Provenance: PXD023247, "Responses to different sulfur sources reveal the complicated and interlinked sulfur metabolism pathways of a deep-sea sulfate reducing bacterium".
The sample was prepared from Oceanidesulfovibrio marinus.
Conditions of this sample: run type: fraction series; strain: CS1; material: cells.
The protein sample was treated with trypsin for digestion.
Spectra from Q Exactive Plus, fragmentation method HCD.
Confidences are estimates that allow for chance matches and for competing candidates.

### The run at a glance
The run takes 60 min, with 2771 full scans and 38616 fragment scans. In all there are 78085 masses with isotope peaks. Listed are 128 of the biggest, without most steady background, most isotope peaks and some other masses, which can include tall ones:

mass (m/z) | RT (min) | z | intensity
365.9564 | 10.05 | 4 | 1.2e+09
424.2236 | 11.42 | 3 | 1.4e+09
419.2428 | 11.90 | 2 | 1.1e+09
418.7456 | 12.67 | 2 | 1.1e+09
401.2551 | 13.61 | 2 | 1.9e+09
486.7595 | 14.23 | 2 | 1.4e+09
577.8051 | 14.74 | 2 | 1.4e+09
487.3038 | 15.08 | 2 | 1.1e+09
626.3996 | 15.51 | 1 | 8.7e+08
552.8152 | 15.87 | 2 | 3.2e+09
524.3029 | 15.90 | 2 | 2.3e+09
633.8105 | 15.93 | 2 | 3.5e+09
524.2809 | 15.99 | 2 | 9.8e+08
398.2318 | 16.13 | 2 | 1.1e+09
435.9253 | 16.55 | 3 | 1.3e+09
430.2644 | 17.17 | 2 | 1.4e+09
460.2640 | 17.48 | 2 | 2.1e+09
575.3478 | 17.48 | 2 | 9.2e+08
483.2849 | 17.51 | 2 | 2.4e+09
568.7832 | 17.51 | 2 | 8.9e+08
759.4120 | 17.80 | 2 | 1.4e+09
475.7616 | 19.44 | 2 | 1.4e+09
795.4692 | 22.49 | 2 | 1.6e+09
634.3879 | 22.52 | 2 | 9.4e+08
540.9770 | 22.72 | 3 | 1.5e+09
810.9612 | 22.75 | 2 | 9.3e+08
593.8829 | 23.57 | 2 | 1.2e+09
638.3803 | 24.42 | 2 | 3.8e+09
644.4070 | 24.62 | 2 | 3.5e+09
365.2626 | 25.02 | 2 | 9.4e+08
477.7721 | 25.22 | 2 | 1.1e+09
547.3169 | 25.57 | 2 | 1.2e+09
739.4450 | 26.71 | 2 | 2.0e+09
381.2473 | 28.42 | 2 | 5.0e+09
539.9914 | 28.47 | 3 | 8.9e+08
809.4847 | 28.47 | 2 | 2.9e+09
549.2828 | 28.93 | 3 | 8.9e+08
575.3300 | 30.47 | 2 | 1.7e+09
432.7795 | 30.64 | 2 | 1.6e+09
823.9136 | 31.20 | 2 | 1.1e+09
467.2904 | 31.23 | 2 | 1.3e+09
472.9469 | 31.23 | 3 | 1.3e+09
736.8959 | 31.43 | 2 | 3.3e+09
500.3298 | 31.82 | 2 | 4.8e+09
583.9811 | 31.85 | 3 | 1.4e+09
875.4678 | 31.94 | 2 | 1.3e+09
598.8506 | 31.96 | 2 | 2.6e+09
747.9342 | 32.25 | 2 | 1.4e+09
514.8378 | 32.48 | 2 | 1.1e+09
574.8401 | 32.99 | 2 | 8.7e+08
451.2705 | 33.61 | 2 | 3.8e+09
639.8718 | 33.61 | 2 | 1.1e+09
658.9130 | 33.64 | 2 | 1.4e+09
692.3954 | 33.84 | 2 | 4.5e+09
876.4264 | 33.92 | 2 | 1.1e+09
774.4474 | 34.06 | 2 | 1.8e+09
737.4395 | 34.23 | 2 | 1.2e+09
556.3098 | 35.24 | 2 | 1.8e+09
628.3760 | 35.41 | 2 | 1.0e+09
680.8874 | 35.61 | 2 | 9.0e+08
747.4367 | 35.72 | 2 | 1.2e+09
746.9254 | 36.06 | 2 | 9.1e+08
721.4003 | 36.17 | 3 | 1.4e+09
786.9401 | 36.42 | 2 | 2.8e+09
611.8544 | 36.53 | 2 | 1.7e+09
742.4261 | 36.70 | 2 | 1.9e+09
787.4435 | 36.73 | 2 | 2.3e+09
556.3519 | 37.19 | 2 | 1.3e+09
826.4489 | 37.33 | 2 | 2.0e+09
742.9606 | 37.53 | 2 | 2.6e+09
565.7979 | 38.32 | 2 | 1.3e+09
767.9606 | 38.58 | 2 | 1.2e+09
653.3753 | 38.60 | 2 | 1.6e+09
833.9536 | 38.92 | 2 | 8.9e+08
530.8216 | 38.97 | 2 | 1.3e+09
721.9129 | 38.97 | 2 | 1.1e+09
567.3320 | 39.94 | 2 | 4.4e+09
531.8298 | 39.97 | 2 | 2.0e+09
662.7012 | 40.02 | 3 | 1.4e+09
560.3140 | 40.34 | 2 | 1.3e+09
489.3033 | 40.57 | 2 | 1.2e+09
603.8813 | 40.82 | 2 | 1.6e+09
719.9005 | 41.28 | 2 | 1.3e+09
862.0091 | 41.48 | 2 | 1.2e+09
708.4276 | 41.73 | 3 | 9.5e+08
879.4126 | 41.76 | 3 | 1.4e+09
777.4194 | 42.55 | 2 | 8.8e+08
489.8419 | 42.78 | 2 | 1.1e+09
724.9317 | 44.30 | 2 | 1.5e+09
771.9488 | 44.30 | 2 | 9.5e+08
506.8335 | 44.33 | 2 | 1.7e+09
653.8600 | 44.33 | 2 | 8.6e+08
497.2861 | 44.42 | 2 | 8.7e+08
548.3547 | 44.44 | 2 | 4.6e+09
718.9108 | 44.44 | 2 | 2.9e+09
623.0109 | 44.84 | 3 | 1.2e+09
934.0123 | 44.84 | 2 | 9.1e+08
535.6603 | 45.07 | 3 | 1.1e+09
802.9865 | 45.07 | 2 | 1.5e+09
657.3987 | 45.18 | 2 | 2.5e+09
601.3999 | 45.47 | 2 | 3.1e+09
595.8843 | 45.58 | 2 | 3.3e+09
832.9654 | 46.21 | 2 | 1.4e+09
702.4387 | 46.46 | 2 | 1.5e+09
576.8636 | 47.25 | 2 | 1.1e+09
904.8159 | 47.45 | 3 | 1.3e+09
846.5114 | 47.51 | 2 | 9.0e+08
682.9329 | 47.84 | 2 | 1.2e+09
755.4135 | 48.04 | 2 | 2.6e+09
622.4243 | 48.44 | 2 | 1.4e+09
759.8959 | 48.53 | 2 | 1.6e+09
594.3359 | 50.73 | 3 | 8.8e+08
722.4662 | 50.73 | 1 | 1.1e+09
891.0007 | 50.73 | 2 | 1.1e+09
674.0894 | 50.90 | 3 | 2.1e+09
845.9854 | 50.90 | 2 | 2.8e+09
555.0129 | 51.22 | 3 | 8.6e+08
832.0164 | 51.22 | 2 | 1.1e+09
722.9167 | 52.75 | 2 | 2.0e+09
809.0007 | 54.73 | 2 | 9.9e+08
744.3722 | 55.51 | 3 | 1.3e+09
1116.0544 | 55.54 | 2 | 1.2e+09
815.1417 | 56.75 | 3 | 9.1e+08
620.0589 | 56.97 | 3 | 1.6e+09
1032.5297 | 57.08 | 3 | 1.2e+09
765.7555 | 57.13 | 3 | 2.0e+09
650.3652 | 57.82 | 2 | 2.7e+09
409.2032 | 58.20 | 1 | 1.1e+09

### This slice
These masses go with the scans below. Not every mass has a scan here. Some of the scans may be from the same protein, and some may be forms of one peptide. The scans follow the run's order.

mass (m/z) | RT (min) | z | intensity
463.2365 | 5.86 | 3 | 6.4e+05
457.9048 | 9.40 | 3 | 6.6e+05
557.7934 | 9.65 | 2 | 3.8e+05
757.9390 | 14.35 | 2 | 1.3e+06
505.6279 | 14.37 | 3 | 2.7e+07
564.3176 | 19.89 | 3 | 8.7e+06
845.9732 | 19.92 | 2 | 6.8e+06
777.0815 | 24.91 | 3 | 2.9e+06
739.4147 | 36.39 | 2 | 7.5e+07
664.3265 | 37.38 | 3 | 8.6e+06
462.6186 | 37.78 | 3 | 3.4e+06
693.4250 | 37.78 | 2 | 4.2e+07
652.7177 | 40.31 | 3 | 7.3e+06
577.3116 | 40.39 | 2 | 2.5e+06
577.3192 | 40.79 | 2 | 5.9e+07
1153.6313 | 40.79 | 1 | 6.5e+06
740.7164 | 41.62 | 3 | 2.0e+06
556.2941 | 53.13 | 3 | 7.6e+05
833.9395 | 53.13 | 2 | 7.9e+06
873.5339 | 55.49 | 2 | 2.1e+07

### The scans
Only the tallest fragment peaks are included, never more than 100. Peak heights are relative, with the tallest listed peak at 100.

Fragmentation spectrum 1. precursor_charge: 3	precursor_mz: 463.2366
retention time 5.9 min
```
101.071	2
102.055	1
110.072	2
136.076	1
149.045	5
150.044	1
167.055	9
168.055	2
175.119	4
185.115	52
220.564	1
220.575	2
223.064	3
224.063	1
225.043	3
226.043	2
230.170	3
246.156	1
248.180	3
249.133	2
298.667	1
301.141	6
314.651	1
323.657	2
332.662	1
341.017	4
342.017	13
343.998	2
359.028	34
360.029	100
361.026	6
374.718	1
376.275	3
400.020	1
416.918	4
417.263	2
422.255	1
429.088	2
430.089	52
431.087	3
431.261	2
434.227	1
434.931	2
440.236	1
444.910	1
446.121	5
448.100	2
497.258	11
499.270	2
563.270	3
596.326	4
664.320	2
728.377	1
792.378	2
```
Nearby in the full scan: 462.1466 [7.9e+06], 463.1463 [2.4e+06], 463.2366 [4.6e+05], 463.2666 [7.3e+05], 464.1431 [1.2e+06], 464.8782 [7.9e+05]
Peak assignments:
m/z 101.071: imm Q
m/z 102.055: imm E
m/z 110.072: imm H
m/z 175.119: y1
m/z 230.170: tag ion
m/z 246.156: y2
m/z 249.133: y5++
m/z 298.667: y6++
m/z 434.227: b2
m/z 440.236: y4
m/z 497.258: y5
m/z 499.270: b3-CH4SO
m/z 563.270: b3
m/z 596.326: y6
m/z 664.320: b4
m/z 728.377: b5-CH4SO
m/z 792.378: b5
Sequence: (+229.16)-M(+15.99)GETQVGGHAR 90%

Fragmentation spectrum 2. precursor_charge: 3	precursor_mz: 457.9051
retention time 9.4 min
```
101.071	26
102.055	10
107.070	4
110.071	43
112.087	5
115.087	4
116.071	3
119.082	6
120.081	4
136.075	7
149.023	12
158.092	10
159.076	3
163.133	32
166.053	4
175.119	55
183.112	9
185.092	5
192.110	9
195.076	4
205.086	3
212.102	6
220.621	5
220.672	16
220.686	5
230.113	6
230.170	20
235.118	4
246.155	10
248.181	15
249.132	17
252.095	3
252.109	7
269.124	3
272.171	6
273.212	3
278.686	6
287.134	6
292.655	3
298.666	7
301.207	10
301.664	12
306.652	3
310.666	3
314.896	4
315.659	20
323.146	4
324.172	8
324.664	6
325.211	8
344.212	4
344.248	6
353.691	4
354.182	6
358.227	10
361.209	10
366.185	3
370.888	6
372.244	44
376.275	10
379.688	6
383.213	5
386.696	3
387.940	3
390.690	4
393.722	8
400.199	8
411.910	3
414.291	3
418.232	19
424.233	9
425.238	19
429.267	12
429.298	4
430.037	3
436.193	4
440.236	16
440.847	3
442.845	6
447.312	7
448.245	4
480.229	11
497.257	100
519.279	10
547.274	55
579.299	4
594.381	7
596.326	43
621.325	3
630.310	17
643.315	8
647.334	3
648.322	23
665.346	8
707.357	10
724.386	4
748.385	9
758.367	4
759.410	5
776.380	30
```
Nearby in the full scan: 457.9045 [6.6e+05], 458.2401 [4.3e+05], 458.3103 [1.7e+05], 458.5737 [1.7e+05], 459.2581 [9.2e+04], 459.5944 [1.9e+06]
Against scan 1, the neutral mass is about 15.99 Da lighter. The peaks in common include scan 1's y1, y2, y4, y5, y5++, y6 and y6++. Shifted by that mass: that scan's b2 to 418.232, b3 to 547.274, b4 to 648.322, b5 to 776.380.
Peak assignments:
m/z 101.071: imm Q
m/z 102.055: imm E
m/z 110.071: imm H
m/z 112.087: imm R-NH3
m/z 158.092: y1-NH3
m/z 175.119: y1
m/z 192.110: y3++
m/z 212.102: TQ-H2O internal
m/z 220.621: y4++
m/z 230.113: TQ internal
m/z 230.170: tag ion
m/z 246.155: y2
m/z 249.132: y5++
m/z 252.109: GGH internal
m/z 298.666: y6++
m/z 323.146: GGHA internal
m/z 354.182: y7-NH3++
m/z 361.209: b1
m/z 366.185: y3-NH3
m/z 383.213: y3
m/z 418.232: b2
m/z 440.236: y4
m/z 480.229: y5-NH3
m/z 497.257: y5
m/z 519.279: a3
m/z 547.274: b3
m/z 579.299: y6-NH3
m/z 596.326: y6
m/z 630.310: b4-H2O
m/z 648.322: b4
m/z 707.357: y7-NH3
m/z 724.386: y7
m/z 748.385: a5
m/z 758.367: b5-H2O
m/z 776.380: b5
Sequence: (+229.16)-MGETQVGGHAR 99%

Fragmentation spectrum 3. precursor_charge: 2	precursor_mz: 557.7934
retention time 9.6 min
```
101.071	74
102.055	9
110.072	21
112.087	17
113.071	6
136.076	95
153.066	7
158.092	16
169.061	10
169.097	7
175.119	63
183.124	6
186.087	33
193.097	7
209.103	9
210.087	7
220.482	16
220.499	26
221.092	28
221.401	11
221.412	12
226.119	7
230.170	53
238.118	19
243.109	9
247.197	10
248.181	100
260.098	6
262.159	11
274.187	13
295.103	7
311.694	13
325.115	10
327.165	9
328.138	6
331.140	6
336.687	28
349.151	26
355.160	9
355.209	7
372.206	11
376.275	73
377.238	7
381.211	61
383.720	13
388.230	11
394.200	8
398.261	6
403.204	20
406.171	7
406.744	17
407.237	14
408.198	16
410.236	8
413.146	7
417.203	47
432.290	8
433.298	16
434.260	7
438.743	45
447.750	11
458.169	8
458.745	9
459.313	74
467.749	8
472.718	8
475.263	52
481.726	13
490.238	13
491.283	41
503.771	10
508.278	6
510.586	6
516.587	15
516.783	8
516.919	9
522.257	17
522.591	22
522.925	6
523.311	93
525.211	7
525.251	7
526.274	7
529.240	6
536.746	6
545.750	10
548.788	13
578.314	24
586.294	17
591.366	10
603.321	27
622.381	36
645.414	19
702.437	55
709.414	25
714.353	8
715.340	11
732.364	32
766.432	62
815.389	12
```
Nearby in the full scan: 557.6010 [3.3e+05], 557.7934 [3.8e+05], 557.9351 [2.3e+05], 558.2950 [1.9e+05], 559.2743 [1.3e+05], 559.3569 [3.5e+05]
Peak assignments:
m/z 101.071: imm Q
m/z 136.076: imm Y
m/z 193.097: a2
m/z 221.092: b2
m/z 230.170: tag ion
m/z 243.109: GQG internal
m/z 331.140: b3-H2O
m/z 349.151: b3
m/z 355.209: y4++
m/z 376.275: y1
m/z 383.720: y5++
m/z 406.171: b4
m/z 438.743: y6-H2O++
m/z 447.750: y6++
m/z 459.313: y2-CH4SO
m/z 467.749: y7-NH3++
m/z 523.311: y2
m/z 548.788: parent-H2O++
m/z 622.381: y3
m/z 645.414: y4-CH4SO
m/z 702.437: y5-CH4SO
m/z 709.414: y4
m/z 766.432: y5
Sequence: YGQGSVM(+15.99)K(+229.16) 99%

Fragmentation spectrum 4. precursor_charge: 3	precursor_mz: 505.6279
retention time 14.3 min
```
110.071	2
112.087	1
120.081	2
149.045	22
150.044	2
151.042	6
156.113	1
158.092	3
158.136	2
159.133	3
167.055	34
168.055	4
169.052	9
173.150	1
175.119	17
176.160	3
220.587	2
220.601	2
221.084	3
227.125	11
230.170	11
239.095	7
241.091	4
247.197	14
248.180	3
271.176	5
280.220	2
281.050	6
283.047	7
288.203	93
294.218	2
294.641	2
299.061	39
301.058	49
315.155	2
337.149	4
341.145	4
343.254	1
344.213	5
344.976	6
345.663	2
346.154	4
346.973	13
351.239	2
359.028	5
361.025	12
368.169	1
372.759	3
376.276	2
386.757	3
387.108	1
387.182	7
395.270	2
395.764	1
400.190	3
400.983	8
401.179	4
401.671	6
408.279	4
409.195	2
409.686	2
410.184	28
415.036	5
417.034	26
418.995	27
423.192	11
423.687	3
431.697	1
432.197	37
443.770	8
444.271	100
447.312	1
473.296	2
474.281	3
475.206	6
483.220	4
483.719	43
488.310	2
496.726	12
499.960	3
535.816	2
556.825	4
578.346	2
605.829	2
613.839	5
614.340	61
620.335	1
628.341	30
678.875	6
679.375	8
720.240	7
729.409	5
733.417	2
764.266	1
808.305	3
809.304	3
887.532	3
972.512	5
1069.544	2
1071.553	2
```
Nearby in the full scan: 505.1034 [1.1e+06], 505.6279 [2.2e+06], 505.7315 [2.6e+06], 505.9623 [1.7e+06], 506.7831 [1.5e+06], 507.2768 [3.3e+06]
Peak assignments:
m/z 112.087: imm R-NH3
m/z 158.092: y1-NH3
m/z 175.119: y1
m/z 230.170: tag ion
m/z 271.176: y2-NH3
m/z 288.203: y2
m/z 294.218: b1++
m/z 341.145: DPQ internal
m/z 351.239: b2++
m/z 386.757: b3++
m/z 444.271: b4++
m/z 556.825: b6++
m/z 605.829: b7-NH3++
m/z 614.340: b7++
m/z 628.341: y5
m/z 887.532: b4
Sequence: (+229.16)-K(+229.16)NADPQDLR 99%

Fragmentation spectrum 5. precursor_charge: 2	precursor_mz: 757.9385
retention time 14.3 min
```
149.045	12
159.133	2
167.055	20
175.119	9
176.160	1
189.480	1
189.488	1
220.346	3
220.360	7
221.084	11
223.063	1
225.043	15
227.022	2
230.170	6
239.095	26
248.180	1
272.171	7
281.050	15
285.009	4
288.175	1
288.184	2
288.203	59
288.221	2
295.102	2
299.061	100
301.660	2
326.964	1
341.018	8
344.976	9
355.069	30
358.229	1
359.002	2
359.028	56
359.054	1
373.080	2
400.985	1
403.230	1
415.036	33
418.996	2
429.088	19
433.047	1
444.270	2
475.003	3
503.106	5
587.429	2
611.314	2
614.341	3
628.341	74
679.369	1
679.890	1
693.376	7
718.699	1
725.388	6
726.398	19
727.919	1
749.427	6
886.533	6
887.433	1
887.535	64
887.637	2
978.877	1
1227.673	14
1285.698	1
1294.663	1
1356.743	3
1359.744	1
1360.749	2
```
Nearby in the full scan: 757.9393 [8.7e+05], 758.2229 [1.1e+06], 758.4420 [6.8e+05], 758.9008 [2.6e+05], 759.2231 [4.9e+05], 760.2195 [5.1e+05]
The same neutral mass as scan 4, in a different charge state and at about the same time. The peaks in common include scan 4's b4, b4++, b7++, y1, y2 and y5.
Peak assignments:
m/z 175.119: y1
m/z 230.170: tag ion
m/z 288.203: y2
m/z 403.230: y3
m/z 444.270: b4++
m/z 587.429: b1
m/z 611.314: y5-NH3
m/z 614.341: b7++
m/z 628.341: y5
m/z 749.427: parent-NH3++
m/z 887.535: b4
m/z 1227.673: b7
Sequence: (+229.16)-K(+229.16)NADPQDLR 95%

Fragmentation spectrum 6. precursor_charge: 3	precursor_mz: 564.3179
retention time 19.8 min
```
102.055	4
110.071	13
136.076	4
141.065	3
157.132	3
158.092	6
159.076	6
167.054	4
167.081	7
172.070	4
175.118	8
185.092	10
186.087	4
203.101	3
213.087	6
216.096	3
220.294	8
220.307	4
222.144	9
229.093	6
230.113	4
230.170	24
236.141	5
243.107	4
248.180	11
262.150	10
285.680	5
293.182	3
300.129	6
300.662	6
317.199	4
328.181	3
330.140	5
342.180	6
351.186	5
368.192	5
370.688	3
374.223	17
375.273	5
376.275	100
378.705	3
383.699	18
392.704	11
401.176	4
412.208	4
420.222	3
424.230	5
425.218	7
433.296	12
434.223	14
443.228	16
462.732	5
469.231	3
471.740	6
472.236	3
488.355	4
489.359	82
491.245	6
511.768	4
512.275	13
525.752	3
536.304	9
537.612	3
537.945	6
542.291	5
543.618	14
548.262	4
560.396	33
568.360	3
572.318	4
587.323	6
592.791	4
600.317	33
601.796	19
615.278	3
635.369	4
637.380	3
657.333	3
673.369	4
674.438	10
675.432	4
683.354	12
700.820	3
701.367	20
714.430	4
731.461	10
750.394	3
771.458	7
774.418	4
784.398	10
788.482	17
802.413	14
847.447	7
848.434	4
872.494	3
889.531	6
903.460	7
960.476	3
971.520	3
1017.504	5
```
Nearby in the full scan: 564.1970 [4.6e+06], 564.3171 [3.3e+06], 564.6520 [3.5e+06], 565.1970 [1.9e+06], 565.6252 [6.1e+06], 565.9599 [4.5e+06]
Peak assignments:
m/z 102.055: imm E
m/z 141.065: TG-H2O internal
m/z 158.092: NA-CO internal
m/z 159.076: TG internal
m/z 167.081: SP-H2O internal
m/z 172.070: GN internal
m/z 185.092: SP internal
m/z 186.087: NA internal
m/z 203.101: TT internal
m/z 216.096: TGG internal
m/z 229.093: GGN internal
m/z 230.170: tag ion
m/z 243.107: GNA internal
m/z 300.129: GGNA internal
m/z 330.140: TGGN internal
m/z 374.223: b2
m/z 376.275: y1
m/z 489.359: y2
m/z 560.396: y3
m/z 600.317: b4
m/z 673.369: a5
m/z 674.438: y4
m/z 683.354: b5-H2O
m/z 701.367: b5
m/z 714.430: y5-NH3
m/z 731.461: y5
m/z 771.458: y6-NH3
m/z 774.418: a6
m/z 784.398: b6-H2O
m/z 788.482: y6
m/z 802.413: b6
m/z 872.494: y7-NH3
m/z 889.531: y7
m/z 903.460: b7
m/z 960.476: b8
m/z 1017.504: b9
Sequence: (+229.16)-GSPETTTGGNALK(+229.16) 99%

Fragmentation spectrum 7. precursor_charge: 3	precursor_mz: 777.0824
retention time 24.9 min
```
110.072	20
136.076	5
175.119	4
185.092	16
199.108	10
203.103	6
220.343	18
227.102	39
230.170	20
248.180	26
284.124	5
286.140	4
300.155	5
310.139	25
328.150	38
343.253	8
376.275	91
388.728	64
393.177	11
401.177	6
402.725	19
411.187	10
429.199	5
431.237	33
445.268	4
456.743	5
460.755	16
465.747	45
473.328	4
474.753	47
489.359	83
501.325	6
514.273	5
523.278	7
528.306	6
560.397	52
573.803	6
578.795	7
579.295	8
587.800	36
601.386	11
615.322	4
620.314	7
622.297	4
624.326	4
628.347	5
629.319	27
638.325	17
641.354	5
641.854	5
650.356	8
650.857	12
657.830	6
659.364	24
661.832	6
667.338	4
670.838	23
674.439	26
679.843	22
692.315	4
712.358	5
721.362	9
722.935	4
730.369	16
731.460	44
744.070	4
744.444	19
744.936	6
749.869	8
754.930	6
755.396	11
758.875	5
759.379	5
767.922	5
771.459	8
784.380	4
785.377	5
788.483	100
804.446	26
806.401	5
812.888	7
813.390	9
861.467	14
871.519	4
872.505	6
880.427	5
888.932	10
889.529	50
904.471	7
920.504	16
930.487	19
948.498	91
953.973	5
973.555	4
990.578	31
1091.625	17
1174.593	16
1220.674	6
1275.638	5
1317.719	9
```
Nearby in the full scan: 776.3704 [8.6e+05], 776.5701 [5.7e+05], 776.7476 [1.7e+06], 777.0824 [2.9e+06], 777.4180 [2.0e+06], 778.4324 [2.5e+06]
Compared with scan 6, this peptide measures about 638.29 Da heavier. The peaks in common include scan 6's y1, y2, y3, y4, y5, y6 and y7.
Peak assignments:
m/z 136.076: imm Y
m/z 230.170: tag ion
m/z 310.139: PET-H2O internal
m/z 328.150: PET internal
m/z 343.253: b1
m/z 376.275: y1
m/z 429.199: PETT internal
m/z 445.268: y7++
m/z 473.328: a3
m/z 489.359: y2
m/z 501.325: b3
m/z 560.397: y3
m/z 650.356: y11-H2O++
m/z 650.857: y11-NH3++
m/z 659.364: y11++
m/z 674.439: y4
m/z 731.460: y5
m/z 771.459: y6-NH3
m/z 788.483: y6
m/z 804.446: b6-CH4SO
m/z 861.467: b7-CH4SO
m/z 871.519: y7-H2O
m/z 872.505: y7-NH3
m/z 889.529: y7
m/z 948.498: b8-CH4SO
m/z 973.555: y8-NH3
m/z 990.578: y8
m/z 1091.625: y9
m/z 1174.593: b10-CH4SO
m/z 1220.674: y10
m/z 1275.638: b11-CH4SO
m/z 1317.719: y11
Sequence: (+229.16)-IGTM(+15.99)GYGSPETTTGGNALK(+229.16) 90%

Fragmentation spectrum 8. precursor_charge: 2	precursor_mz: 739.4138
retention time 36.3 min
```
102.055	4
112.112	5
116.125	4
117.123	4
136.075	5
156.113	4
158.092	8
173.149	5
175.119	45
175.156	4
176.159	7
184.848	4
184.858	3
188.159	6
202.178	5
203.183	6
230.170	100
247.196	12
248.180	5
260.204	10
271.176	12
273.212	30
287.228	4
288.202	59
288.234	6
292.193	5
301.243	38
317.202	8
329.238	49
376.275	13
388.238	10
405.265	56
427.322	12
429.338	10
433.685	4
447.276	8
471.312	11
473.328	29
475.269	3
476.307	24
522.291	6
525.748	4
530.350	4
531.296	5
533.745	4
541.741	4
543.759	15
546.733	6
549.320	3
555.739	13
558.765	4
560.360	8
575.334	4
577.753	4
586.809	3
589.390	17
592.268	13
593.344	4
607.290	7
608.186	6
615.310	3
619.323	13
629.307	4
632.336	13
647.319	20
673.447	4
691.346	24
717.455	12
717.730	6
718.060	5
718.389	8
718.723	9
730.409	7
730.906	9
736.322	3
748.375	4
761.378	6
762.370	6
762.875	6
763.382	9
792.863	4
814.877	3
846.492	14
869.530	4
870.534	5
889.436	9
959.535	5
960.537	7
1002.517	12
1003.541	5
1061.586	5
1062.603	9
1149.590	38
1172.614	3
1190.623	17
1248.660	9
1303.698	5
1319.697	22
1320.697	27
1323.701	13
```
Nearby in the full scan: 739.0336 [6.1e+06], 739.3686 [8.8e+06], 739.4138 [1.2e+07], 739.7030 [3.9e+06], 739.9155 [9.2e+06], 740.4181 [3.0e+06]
Peak assignments:
m/z 102.055: imm E
m/z 158.092: y1-NH3
m/z 175.119: y1
m/z 230.170: tag ion
m/z 271.176: y2-NH3
m/z 288.202: y2
m/z 301.243: a1
m/z 329.238: b1
m/z 476.307: b2
m/z 589.390: b3
m/z 615.310: y5-NH3
m/z 632.336: y5
m/z 717.455: b4
m/z 730.409: parent-H2O++
m/z 730.906: parent-NH3++
m/z 761.378: y6
m/z 846.492: b5
m/z 889.436: y7
m/z 960.537: b6
m/z 1002.517: y8
m/z 1061.586: b7
m/z 1149.590: y9
m/z 1172.614: b8-H2O
m/z 1190.623: b8
m/z 1303.698: b9
Sequence: (+229.16)-VFLQENTELR 99%

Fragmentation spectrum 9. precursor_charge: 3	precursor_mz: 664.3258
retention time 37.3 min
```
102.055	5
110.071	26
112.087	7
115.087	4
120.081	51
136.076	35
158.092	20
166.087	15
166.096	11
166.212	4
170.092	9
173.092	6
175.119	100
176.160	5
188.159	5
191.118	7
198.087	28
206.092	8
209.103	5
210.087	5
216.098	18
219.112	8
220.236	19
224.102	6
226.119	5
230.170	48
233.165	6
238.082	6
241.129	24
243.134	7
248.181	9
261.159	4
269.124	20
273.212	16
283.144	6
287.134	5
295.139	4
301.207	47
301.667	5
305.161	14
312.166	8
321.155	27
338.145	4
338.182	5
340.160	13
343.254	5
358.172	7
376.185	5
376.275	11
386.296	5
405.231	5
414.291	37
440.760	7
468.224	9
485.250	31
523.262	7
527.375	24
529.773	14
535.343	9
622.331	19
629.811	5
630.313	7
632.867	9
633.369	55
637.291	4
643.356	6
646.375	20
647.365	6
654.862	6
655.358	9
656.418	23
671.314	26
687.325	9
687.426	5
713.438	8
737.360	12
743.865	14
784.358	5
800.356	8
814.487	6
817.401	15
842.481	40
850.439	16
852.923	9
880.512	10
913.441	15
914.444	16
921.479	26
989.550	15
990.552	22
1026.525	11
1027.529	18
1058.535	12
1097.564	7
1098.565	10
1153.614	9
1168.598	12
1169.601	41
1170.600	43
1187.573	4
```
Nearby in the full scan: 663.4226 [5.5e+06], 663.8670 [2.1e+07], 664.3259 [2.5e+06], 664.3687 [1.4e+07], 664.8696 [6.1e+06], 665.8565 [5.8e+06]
Peak assignments:
m/z 102.055: imm E
m/z 110.071: imm H
m/z 112.087: imm R-NH3
m/z 120.081: imm F
m/z 136.076: imm Y
m/z 158.092: y1-NH3
m/z 175.119: y1
m/z 198.087: b3-H2O
m/z 216.098: b3
m/z 269.124: b4-H2O
m/z 287.134: b4
m/z 338.145: AEH internal
m/z 340.160: b5-H2O
m/z 358.172: b5
m/z 376.185: FID internal
m/z 523.262: y4
m/z 529.773: y9++
m/z 622.331: y5
m/z 629.811: y11++
m/z 630.313: y11++ M+1
m/z 687.325: y12++
m/z 737.360: y6
m/z 743.865: y13++
m/z 817.401: y14++
m/z 850.439: y7
m/z 852.923: y15++
m/z 921.479: y8
m/z 1058.535: y9
m/z 1187.573: y10
Sequence: GGTAAFIDAEHALDVNYAR 98%

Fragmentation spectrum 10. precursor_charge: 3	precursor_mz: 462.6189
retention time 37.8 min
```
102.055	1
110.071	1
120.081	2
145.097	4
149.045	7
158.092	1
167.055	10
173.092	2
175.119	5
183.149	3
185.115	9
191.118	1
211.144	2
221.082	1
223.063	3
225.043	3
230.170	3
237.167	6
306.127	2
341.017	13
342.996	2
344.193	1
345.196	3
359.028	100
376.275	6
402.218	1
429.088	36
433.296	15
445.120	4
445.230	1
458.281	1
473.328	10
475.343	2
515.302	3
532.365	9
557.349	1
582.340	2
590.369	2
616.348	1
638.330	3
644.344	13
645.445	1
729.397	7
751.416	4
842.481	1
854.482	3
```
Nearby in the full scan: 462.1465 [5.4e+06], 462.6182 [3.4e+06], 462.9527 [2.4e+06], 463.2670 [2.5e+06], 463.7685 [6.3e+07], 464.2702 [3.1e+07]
Peak assignments:
m/z 230.170: tag ion
m/z 237.167: y2++
m/z 345.196: b1
m/z 376.275: y1
m/z 458.281: b2
m/z 473.328: y2
m/z 557.349: b3
m/z 729.397: b5
m/z 842.481: b6
Sequence: (+229.16)-DIVGDLAPK(+229.16) 90%

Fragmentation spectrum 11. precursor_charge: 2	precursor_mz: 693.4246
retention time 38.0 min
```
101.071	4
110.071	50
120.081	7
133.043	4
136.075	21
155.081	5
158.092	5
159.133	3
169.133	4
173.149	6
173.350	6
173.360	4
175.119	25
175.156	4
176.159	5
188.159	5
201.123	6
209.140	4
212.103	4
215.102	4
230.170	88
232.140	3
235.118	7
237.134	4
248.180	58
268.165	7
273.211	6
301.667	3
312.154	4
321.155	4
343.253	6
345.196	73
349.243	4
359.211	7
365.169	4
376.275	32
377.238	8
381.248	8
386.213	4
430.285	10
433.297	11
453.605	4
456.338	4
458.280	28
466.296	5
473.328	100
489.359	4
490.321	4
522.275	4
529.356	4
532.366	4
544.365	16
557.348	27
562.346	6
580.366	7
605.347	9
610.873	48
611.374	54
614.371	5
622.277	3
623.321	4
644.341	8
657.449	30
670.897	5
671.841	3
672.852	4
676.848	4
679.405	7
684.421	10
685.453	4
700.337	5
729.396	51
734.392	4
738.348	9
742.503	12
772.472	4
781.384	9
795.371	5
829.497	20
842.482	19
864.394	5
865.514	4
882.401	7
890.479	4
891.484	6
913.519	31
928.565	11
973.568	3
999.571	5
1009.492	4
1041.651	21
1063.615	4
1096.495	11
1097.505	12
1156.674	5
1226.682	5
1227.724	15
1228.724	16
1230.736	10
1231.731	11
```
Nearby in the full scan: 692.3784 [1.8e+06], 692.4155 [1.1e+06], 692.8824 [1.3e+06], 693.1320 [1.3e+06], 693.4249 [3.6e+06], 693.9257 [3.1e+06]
Same neutral mass as scan 10, in a different charge state and at about the same time. Recurring here: scan 10's b1, b2, b3, b5, b6, y1 and y2.
Peak assignments:
m/z 230.170: tag ion
m/z 345.196: b1
m/z 376.275: y1
m/z 430.285: a2
m/z 458.280: b2
m/z 473.328: y2
m/z 529.356: a3
m/z 544.365: y3
m/z 557.348: b3
m/z 614.371: b4
m/z 657.449: y4
m/z 684.421: parent-H2O++
m/z 729.396: b5
m/z 772.472: y5
m/z 829.497: y6
m/z 842.482: b6
m/z 913.519: b7
m/z 928.565: y7
m/z 1041.651: y8
Sequence: (+229.16)-DIVGDLAPK(+229.16) 99%
Likely co-fragmented peptide: (+229.16)-FLDEVGSAYR (2+), giving y1 175.119, b2 490.321, b3 605.347, b4 734.392, y7 781.384, b6 890.479, y9 1009.492

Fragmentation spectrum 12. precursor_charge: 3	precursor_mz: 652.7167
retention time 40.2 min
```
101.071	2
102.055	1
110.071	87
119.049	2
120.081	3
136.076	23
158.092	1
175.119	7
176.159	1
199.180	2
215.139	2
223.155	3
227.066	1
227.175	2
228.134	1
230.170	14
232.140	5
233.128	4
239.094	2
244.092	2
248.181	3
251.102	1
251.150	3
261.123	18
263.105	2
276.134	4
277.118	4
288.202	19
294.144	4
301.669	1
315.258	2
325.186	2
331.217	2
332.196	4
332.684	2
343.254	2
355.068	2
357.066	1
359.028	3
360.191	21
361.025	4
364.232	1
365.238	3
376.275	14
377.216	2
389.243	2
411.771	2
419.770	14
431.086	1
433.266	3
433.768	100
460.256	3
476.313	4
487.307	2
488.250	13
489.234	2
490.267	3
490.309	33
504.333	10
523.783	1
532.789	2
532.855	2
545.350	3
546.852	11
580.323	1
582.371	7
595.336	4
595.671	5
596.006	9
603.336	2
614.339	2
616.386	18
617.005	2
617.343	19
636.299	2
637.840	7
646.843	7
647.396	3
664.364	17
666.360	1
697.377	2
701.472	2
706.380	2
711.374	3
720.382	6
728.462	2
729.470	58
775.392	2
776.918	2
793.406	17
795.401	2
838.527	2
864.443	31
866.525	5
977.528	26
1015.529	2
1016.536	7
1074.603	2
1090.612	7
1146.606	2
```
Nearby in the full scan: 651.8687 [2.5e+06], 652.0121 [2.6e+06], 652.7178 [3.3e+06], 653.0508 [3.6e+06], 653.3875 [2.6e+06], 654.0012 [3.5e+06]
Peak assignments:
m/z 101.071: imm Q
m/z 102.055: imm E
m/z 110.071: imm H
m/z 199.180: II-CO internal
m/z 215.139: TL internal
m/z 223.155: LH-CO internal
m/z 227.175: II internal
m/z 230.170: tag ion
m/z 251.150: LH internal
m/z 331.217: b1
m/z 332.684: y3++
m/z 364.232: LHI internal
m/z 376.275: y1
m/z 433.768: b6++
m/z 487.307: y2-NH3
m/z 490.309: b7++
m/z 504.333: y2
m/z 545.350: b3
m/z 546.852: b8++
m/z 582.371: b9++
m/z 614.339: y8++
m/z 616.386: b4
m/z 664.364: y3
m/z 701.472: a5
m/z 729.470: b5
m/z 775.392: y4-H2O
m/z 793.406: y4
m/z 838.527: a6
m/z 864.443: y5
m/z 866.525: b6
m/z 977.528: y6
m/z 1090.612: y7
Sequence: (+229.16)-TTLALHIIAEC(+57.02)QK(+229.16) 99%

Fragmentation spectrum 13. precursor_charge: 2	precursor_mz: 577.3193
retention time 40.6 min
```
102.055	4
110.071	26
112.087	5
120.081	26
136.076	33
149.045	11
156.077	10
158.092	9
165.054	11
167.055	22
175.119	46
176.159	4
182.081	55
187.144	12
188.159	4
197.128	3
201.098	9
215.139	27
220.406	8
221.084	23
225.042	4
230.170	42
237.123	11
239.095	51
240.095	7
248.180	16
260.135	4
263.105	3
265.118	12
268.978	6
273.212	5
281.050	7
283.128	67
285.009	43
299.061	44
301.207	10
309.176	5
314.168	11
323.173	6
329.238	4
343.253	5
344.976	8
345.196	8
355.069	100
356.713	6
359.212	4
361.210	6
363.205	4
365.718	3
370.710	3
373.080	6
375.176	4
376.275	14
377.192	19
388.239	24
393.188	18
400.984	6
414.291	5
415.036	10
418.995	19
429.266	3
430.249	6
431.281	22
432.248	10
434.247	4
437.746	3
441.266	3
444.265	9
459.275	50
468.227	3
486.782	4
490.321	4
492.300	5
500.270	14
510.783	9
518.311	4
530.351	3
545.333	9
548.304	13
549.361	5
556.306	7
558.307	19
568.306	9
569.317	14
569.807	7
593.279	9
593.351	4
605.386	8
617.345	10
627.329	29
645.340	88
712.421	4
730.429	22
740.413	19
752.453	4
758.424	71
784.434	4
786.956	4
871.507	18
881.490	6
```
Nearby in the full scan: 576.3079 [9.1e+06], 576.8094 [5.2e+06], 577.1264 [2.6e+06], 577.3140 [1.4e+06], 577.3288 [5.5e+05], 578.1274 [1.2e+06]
Peak assignments:
m/z 136.076: imm Y
m/z 182.081: y1
m/z 230.170: tag ion
m/z 265.118: y2-H2O
m/z 283.128: y2
m/z 345.196: b1
m/z 444.265: b2
m/z 558.307: b3
m/z 617.345: a4
m/z 627.329: b4-H2O
m/z 645.340: b4
m/z 730.429: a5
m/z 740.413: b5-H2O
m/z 758.424: b5
m/z 871.507: b6
Sequence: (+229.16)-DVNSIITY 99%

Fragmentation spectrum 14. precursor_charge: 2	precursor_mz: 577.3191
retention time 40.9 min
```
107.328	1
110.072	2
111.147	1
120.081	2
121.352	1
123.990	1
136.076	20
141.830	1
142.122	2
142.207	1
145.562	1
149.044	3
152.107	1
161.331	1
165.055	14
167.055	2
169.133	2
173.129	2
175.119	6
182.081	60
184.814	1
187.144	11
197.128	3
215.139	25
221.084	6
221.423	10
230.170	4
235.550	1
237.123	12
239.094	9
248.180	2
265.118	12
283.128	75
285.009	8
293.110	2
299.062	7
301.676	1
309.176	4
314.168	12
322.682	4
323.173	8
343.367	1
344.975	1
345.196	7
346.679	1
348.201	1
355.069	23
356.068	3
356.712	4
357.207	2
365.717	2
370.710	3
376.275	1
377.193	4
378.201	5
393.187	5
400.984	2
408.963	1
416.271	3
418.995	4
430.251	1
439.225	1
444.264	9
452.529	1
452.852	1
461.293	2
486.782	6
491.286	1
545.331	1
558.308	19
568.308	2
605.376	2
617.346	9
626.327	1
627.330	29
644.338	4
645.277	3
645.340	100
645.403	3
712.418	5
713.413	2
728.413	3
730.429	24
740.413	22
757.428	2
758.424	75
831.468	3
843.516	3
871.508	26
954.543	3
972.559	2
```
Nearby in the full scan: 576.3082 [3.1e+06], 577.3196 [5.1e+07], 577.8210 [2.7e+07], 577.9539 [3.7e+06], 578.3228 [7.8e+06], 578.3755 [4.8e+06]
Same precursor as scan 13 and at about the same time. Recurring here: scan 13's b1, b2, b3, b4, b5, b6, y1 and y2.
Peak assignments:
m/z 136.076: imm Y
m/z 182.081: y1
m/z 187.144: IT-CO internal
m/z 197.128: IT-H2O internal
m/z 215.139: IT internal
m/z 230.170: tag ion
m/z 265.118: y2-H2O
m/z 283.128: y2
m/z 345.196: b1
m/z 378.201: y3-H2O
m/z 416.271: a2
m/z 444.264: b2
m/z 491.286: y4-H2O
m/z 558.308: b3
m/z 568.308: parent-H2O++
m/z 617.346: a4
m/z 627.330: b4-H2O
m/z 645.340: b4
m/z 730.429: a5
m/z 740.413: b5-H2O
m/z 758.424: b5
m/z 843.516: a6
m/z 871.508: b6
m/z 954.543: b7-H2O
m/z 972.559: b7
Sequence: (+229.16)-DVNSIITY 99%

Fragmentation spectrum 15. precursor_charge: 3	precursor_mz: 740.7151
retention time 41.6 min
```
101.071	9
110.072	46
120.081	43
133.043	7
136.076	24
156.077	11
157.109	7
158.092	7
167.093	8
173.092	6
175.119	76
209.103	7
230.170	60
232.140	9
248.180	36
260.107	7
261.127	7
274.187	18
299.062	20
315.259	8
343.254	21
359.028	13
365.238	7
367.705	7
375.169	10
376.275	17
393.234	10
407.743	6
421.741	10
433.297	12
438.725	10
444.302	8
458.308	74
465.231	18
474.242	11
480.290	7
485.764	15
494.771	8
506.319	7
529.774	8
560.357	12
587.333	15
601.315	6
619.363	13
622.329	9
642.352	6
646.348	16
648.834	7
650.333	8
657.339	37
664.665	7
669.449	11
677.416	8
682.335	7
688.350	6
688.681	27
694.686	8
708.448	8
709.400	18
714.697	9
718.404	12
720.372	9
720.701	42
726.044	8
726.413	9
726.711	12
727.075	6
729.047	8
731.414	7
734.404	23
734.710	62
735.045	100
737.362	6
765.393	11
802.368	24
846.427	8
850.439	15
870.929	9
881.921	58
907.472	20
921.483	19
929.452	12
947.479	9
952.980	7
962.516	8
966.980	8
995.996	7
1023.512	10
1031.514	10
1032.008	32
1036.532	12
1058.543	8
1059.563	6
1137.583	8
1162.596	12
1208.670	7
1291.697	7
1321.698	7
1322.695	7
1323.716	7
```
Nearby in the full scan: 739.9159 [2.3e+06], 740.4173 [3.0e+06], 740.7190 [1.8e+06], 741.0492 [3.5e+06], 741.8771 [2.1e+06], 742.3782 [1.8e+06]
Against scan 9, the neutral mass is about 229.17 Da heavier. Shared peaks include that scan's y1, y5, y6, y7, y8, y9 and y9++. Moved by the same mass: scan 9's b5 to 587.333.
Peak assignments:
m/z 110.072: imm H
m/z 120.081: imm F
m/z 136.076: imm Y
m/z 157.109: y1-H2O
m/z 158.092: y1-NH3
m/z 175.119: y1
m/z 230.170: tag ion
m/z 529.774: y9++
m/z 587.333: b5
m/z 622.329: y5
m/z 650.333: b11++
m/z 734.404: b6
m/z 734.710: parent-H2O+++
m/z 735.045: parent-NH3+++
m/z 737.362: y6
m/z 850.439: y7
m/z 921.483: y8
m/z 962.516: b8
m/z 1023.512: b18++
m/z 1058.543: y9
m/z 1162.596: b10
Sequence: (+229.16)-GGTAAFIDAEHALDVNYAR 99%

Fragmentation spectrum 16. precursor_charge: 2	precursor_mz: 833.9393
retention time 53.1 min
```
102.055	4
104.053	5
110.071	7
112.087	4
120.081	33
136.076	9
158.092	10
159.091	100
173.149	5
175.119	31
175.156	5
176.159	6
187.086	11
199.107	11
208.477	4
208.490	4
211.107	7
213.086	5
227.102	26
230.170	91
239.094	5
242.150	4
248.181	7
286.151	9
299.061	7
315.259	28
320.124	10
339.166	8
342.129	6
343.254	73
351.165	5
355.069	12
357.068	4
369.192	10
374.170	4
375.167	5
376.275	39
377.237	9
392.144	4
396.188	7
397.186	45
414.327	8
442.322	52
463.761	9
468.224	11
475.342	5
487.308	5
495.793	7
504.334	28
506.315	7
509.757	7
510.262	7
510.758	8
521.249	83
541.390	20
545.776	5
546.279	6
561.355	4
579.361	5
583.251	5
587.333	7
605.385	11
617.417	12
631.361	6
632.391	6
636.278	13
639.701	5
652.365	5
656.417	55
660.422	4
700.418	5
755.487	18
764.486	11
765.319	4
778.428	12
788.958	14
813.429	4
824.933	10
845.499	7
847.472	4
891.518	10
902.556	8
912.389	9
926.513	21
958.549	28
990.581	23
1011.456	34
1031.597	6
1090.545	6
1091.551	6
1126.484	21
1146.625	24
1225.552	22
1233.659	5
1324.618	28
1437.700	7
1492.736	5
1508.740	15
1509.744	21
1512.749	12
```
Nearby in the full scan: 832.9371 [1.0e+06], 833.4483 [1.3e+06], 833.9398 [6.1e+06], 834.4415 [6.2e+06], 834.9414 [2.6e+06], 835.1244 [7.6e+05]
Peak assignments:
m/z 102.055: imm E
m/z 104.053: imm M
m/z 112.087: imm R-NH3
m/z 120.081: imm F
m/z 158.092: y1-NH3
m/z 175.119: y1
m/z 230.170: tag ion
m/z 286.151: y3-NH3
m/z 315.259: a1
m/z 343.254: b1
m/z 392.144: FED internal
m/z 414.327: a2
m/z 442.322: b2
m/z 521.249: y5
m/z 541.390: b3
m/z 636.278: y6
m/z 656.417: b4
m/z 755.487: b5
m/z 765.319: y7
m/z 824.933: parent-H2O++
m/z 902.556: b6
m/z 912.389: y8
m/z 1011.456: y9
m/z 1031.597: b7
m/z 1126.484: y10
m/z 1146.625: b8
m/z 1225.552: y11
m/z 1233.659: b9
m/z 1324.618: y12
Sequence: (+229.16)-LVVDVFEDSMGAR 99%

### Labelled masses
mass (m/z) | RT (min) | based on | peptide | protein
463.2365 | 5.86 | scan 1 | (+229.16)-M(+15.99)GETQVGGHAR | recA
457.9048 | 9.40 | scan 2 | (+229.16)-MGETQVGGHAR | recA
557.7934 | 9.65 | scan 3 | YGQGSVM(+15.99)K(+229.16) | recA
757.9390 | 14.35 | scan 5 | (+229.16)-K(+229.16)NADPQDLR | recA
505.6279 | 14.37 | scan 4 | (+229.16)-K(+229.16)NADPQDLR | recA
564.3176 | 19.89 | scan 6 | (+229.16)-GSPETTTGGNALK(+229.16) | recA
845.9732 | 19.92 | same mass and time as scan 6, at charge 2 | (+229.16)-GSPETTTGGNALK(+229.16) | recA
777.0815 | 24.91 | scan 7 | (+229.16)-IGTM(+15.99)GYGSPETTTGGNALK(+229.16) | recA
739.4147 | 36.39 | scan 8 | (+229.16)-VFLQENTELR | recA
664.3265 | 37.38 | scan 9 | GGTAAFIDAEHALDVNYAR | recA
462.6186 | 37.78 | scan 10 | (+229.16)-DIVGDLAPK(+229.16) | Tetratricopeptide repeat protein (A0ABX6NIX5)
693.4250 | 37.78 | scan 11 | (+229.16)-DIVGDLAPK(+229.16) | Tetratricopeptide repeat protein (A0ABX6NIX5)
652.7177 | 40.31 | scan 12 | (+229.16)-TTLALHIIAEC(+57.02)QK(+229.16) | recA
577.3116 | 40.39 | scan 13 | (+229.16)-DVNSIITY | Porin family protein (A0A6P1ZGC4)
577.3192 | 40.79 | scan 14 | (+229.16)-DVNSIITY | Porin family protein (A0A6P1ZGC4)
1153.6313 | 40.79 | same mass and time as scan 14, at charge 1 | (+229.16)-DVNSIITY | Porin family protein (A0A6P1ZGC4)
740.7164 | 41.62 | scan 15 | (+229.16)-GGTAAFIDAEHALDVNYAR | recA
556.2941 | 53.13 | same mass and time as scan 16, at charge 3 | (+229.16)-LVVDVFEDSMGAR | Tetratricopeptide repeat protein (A0ABX6NIX5)
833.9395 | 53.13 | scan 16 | (+229.16)-LVVDVFEDSMGAR | Tetratricopeptide repeat protein (A0ABX6NIX5)
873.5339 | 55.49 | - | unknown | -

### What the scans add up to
- Scans 1, 2, 3, 4, 5, 6, 7, 8, 9, 12 and 15: 8 peptides of Protein RecA (recA, A0ABX6NL52). These scans cover residues 4-12, 27-34, 79-91, 93-111, 165-175, 205-223 and 314-323 of its 355 residues.
- Scans 10, 11 and 16: 2 peptides of Tetratricopeptide repeat protein (E8L03_17435, A0ABX6NIX5). These scans cover residues 125-137 and 840-848 of its 1097 residues.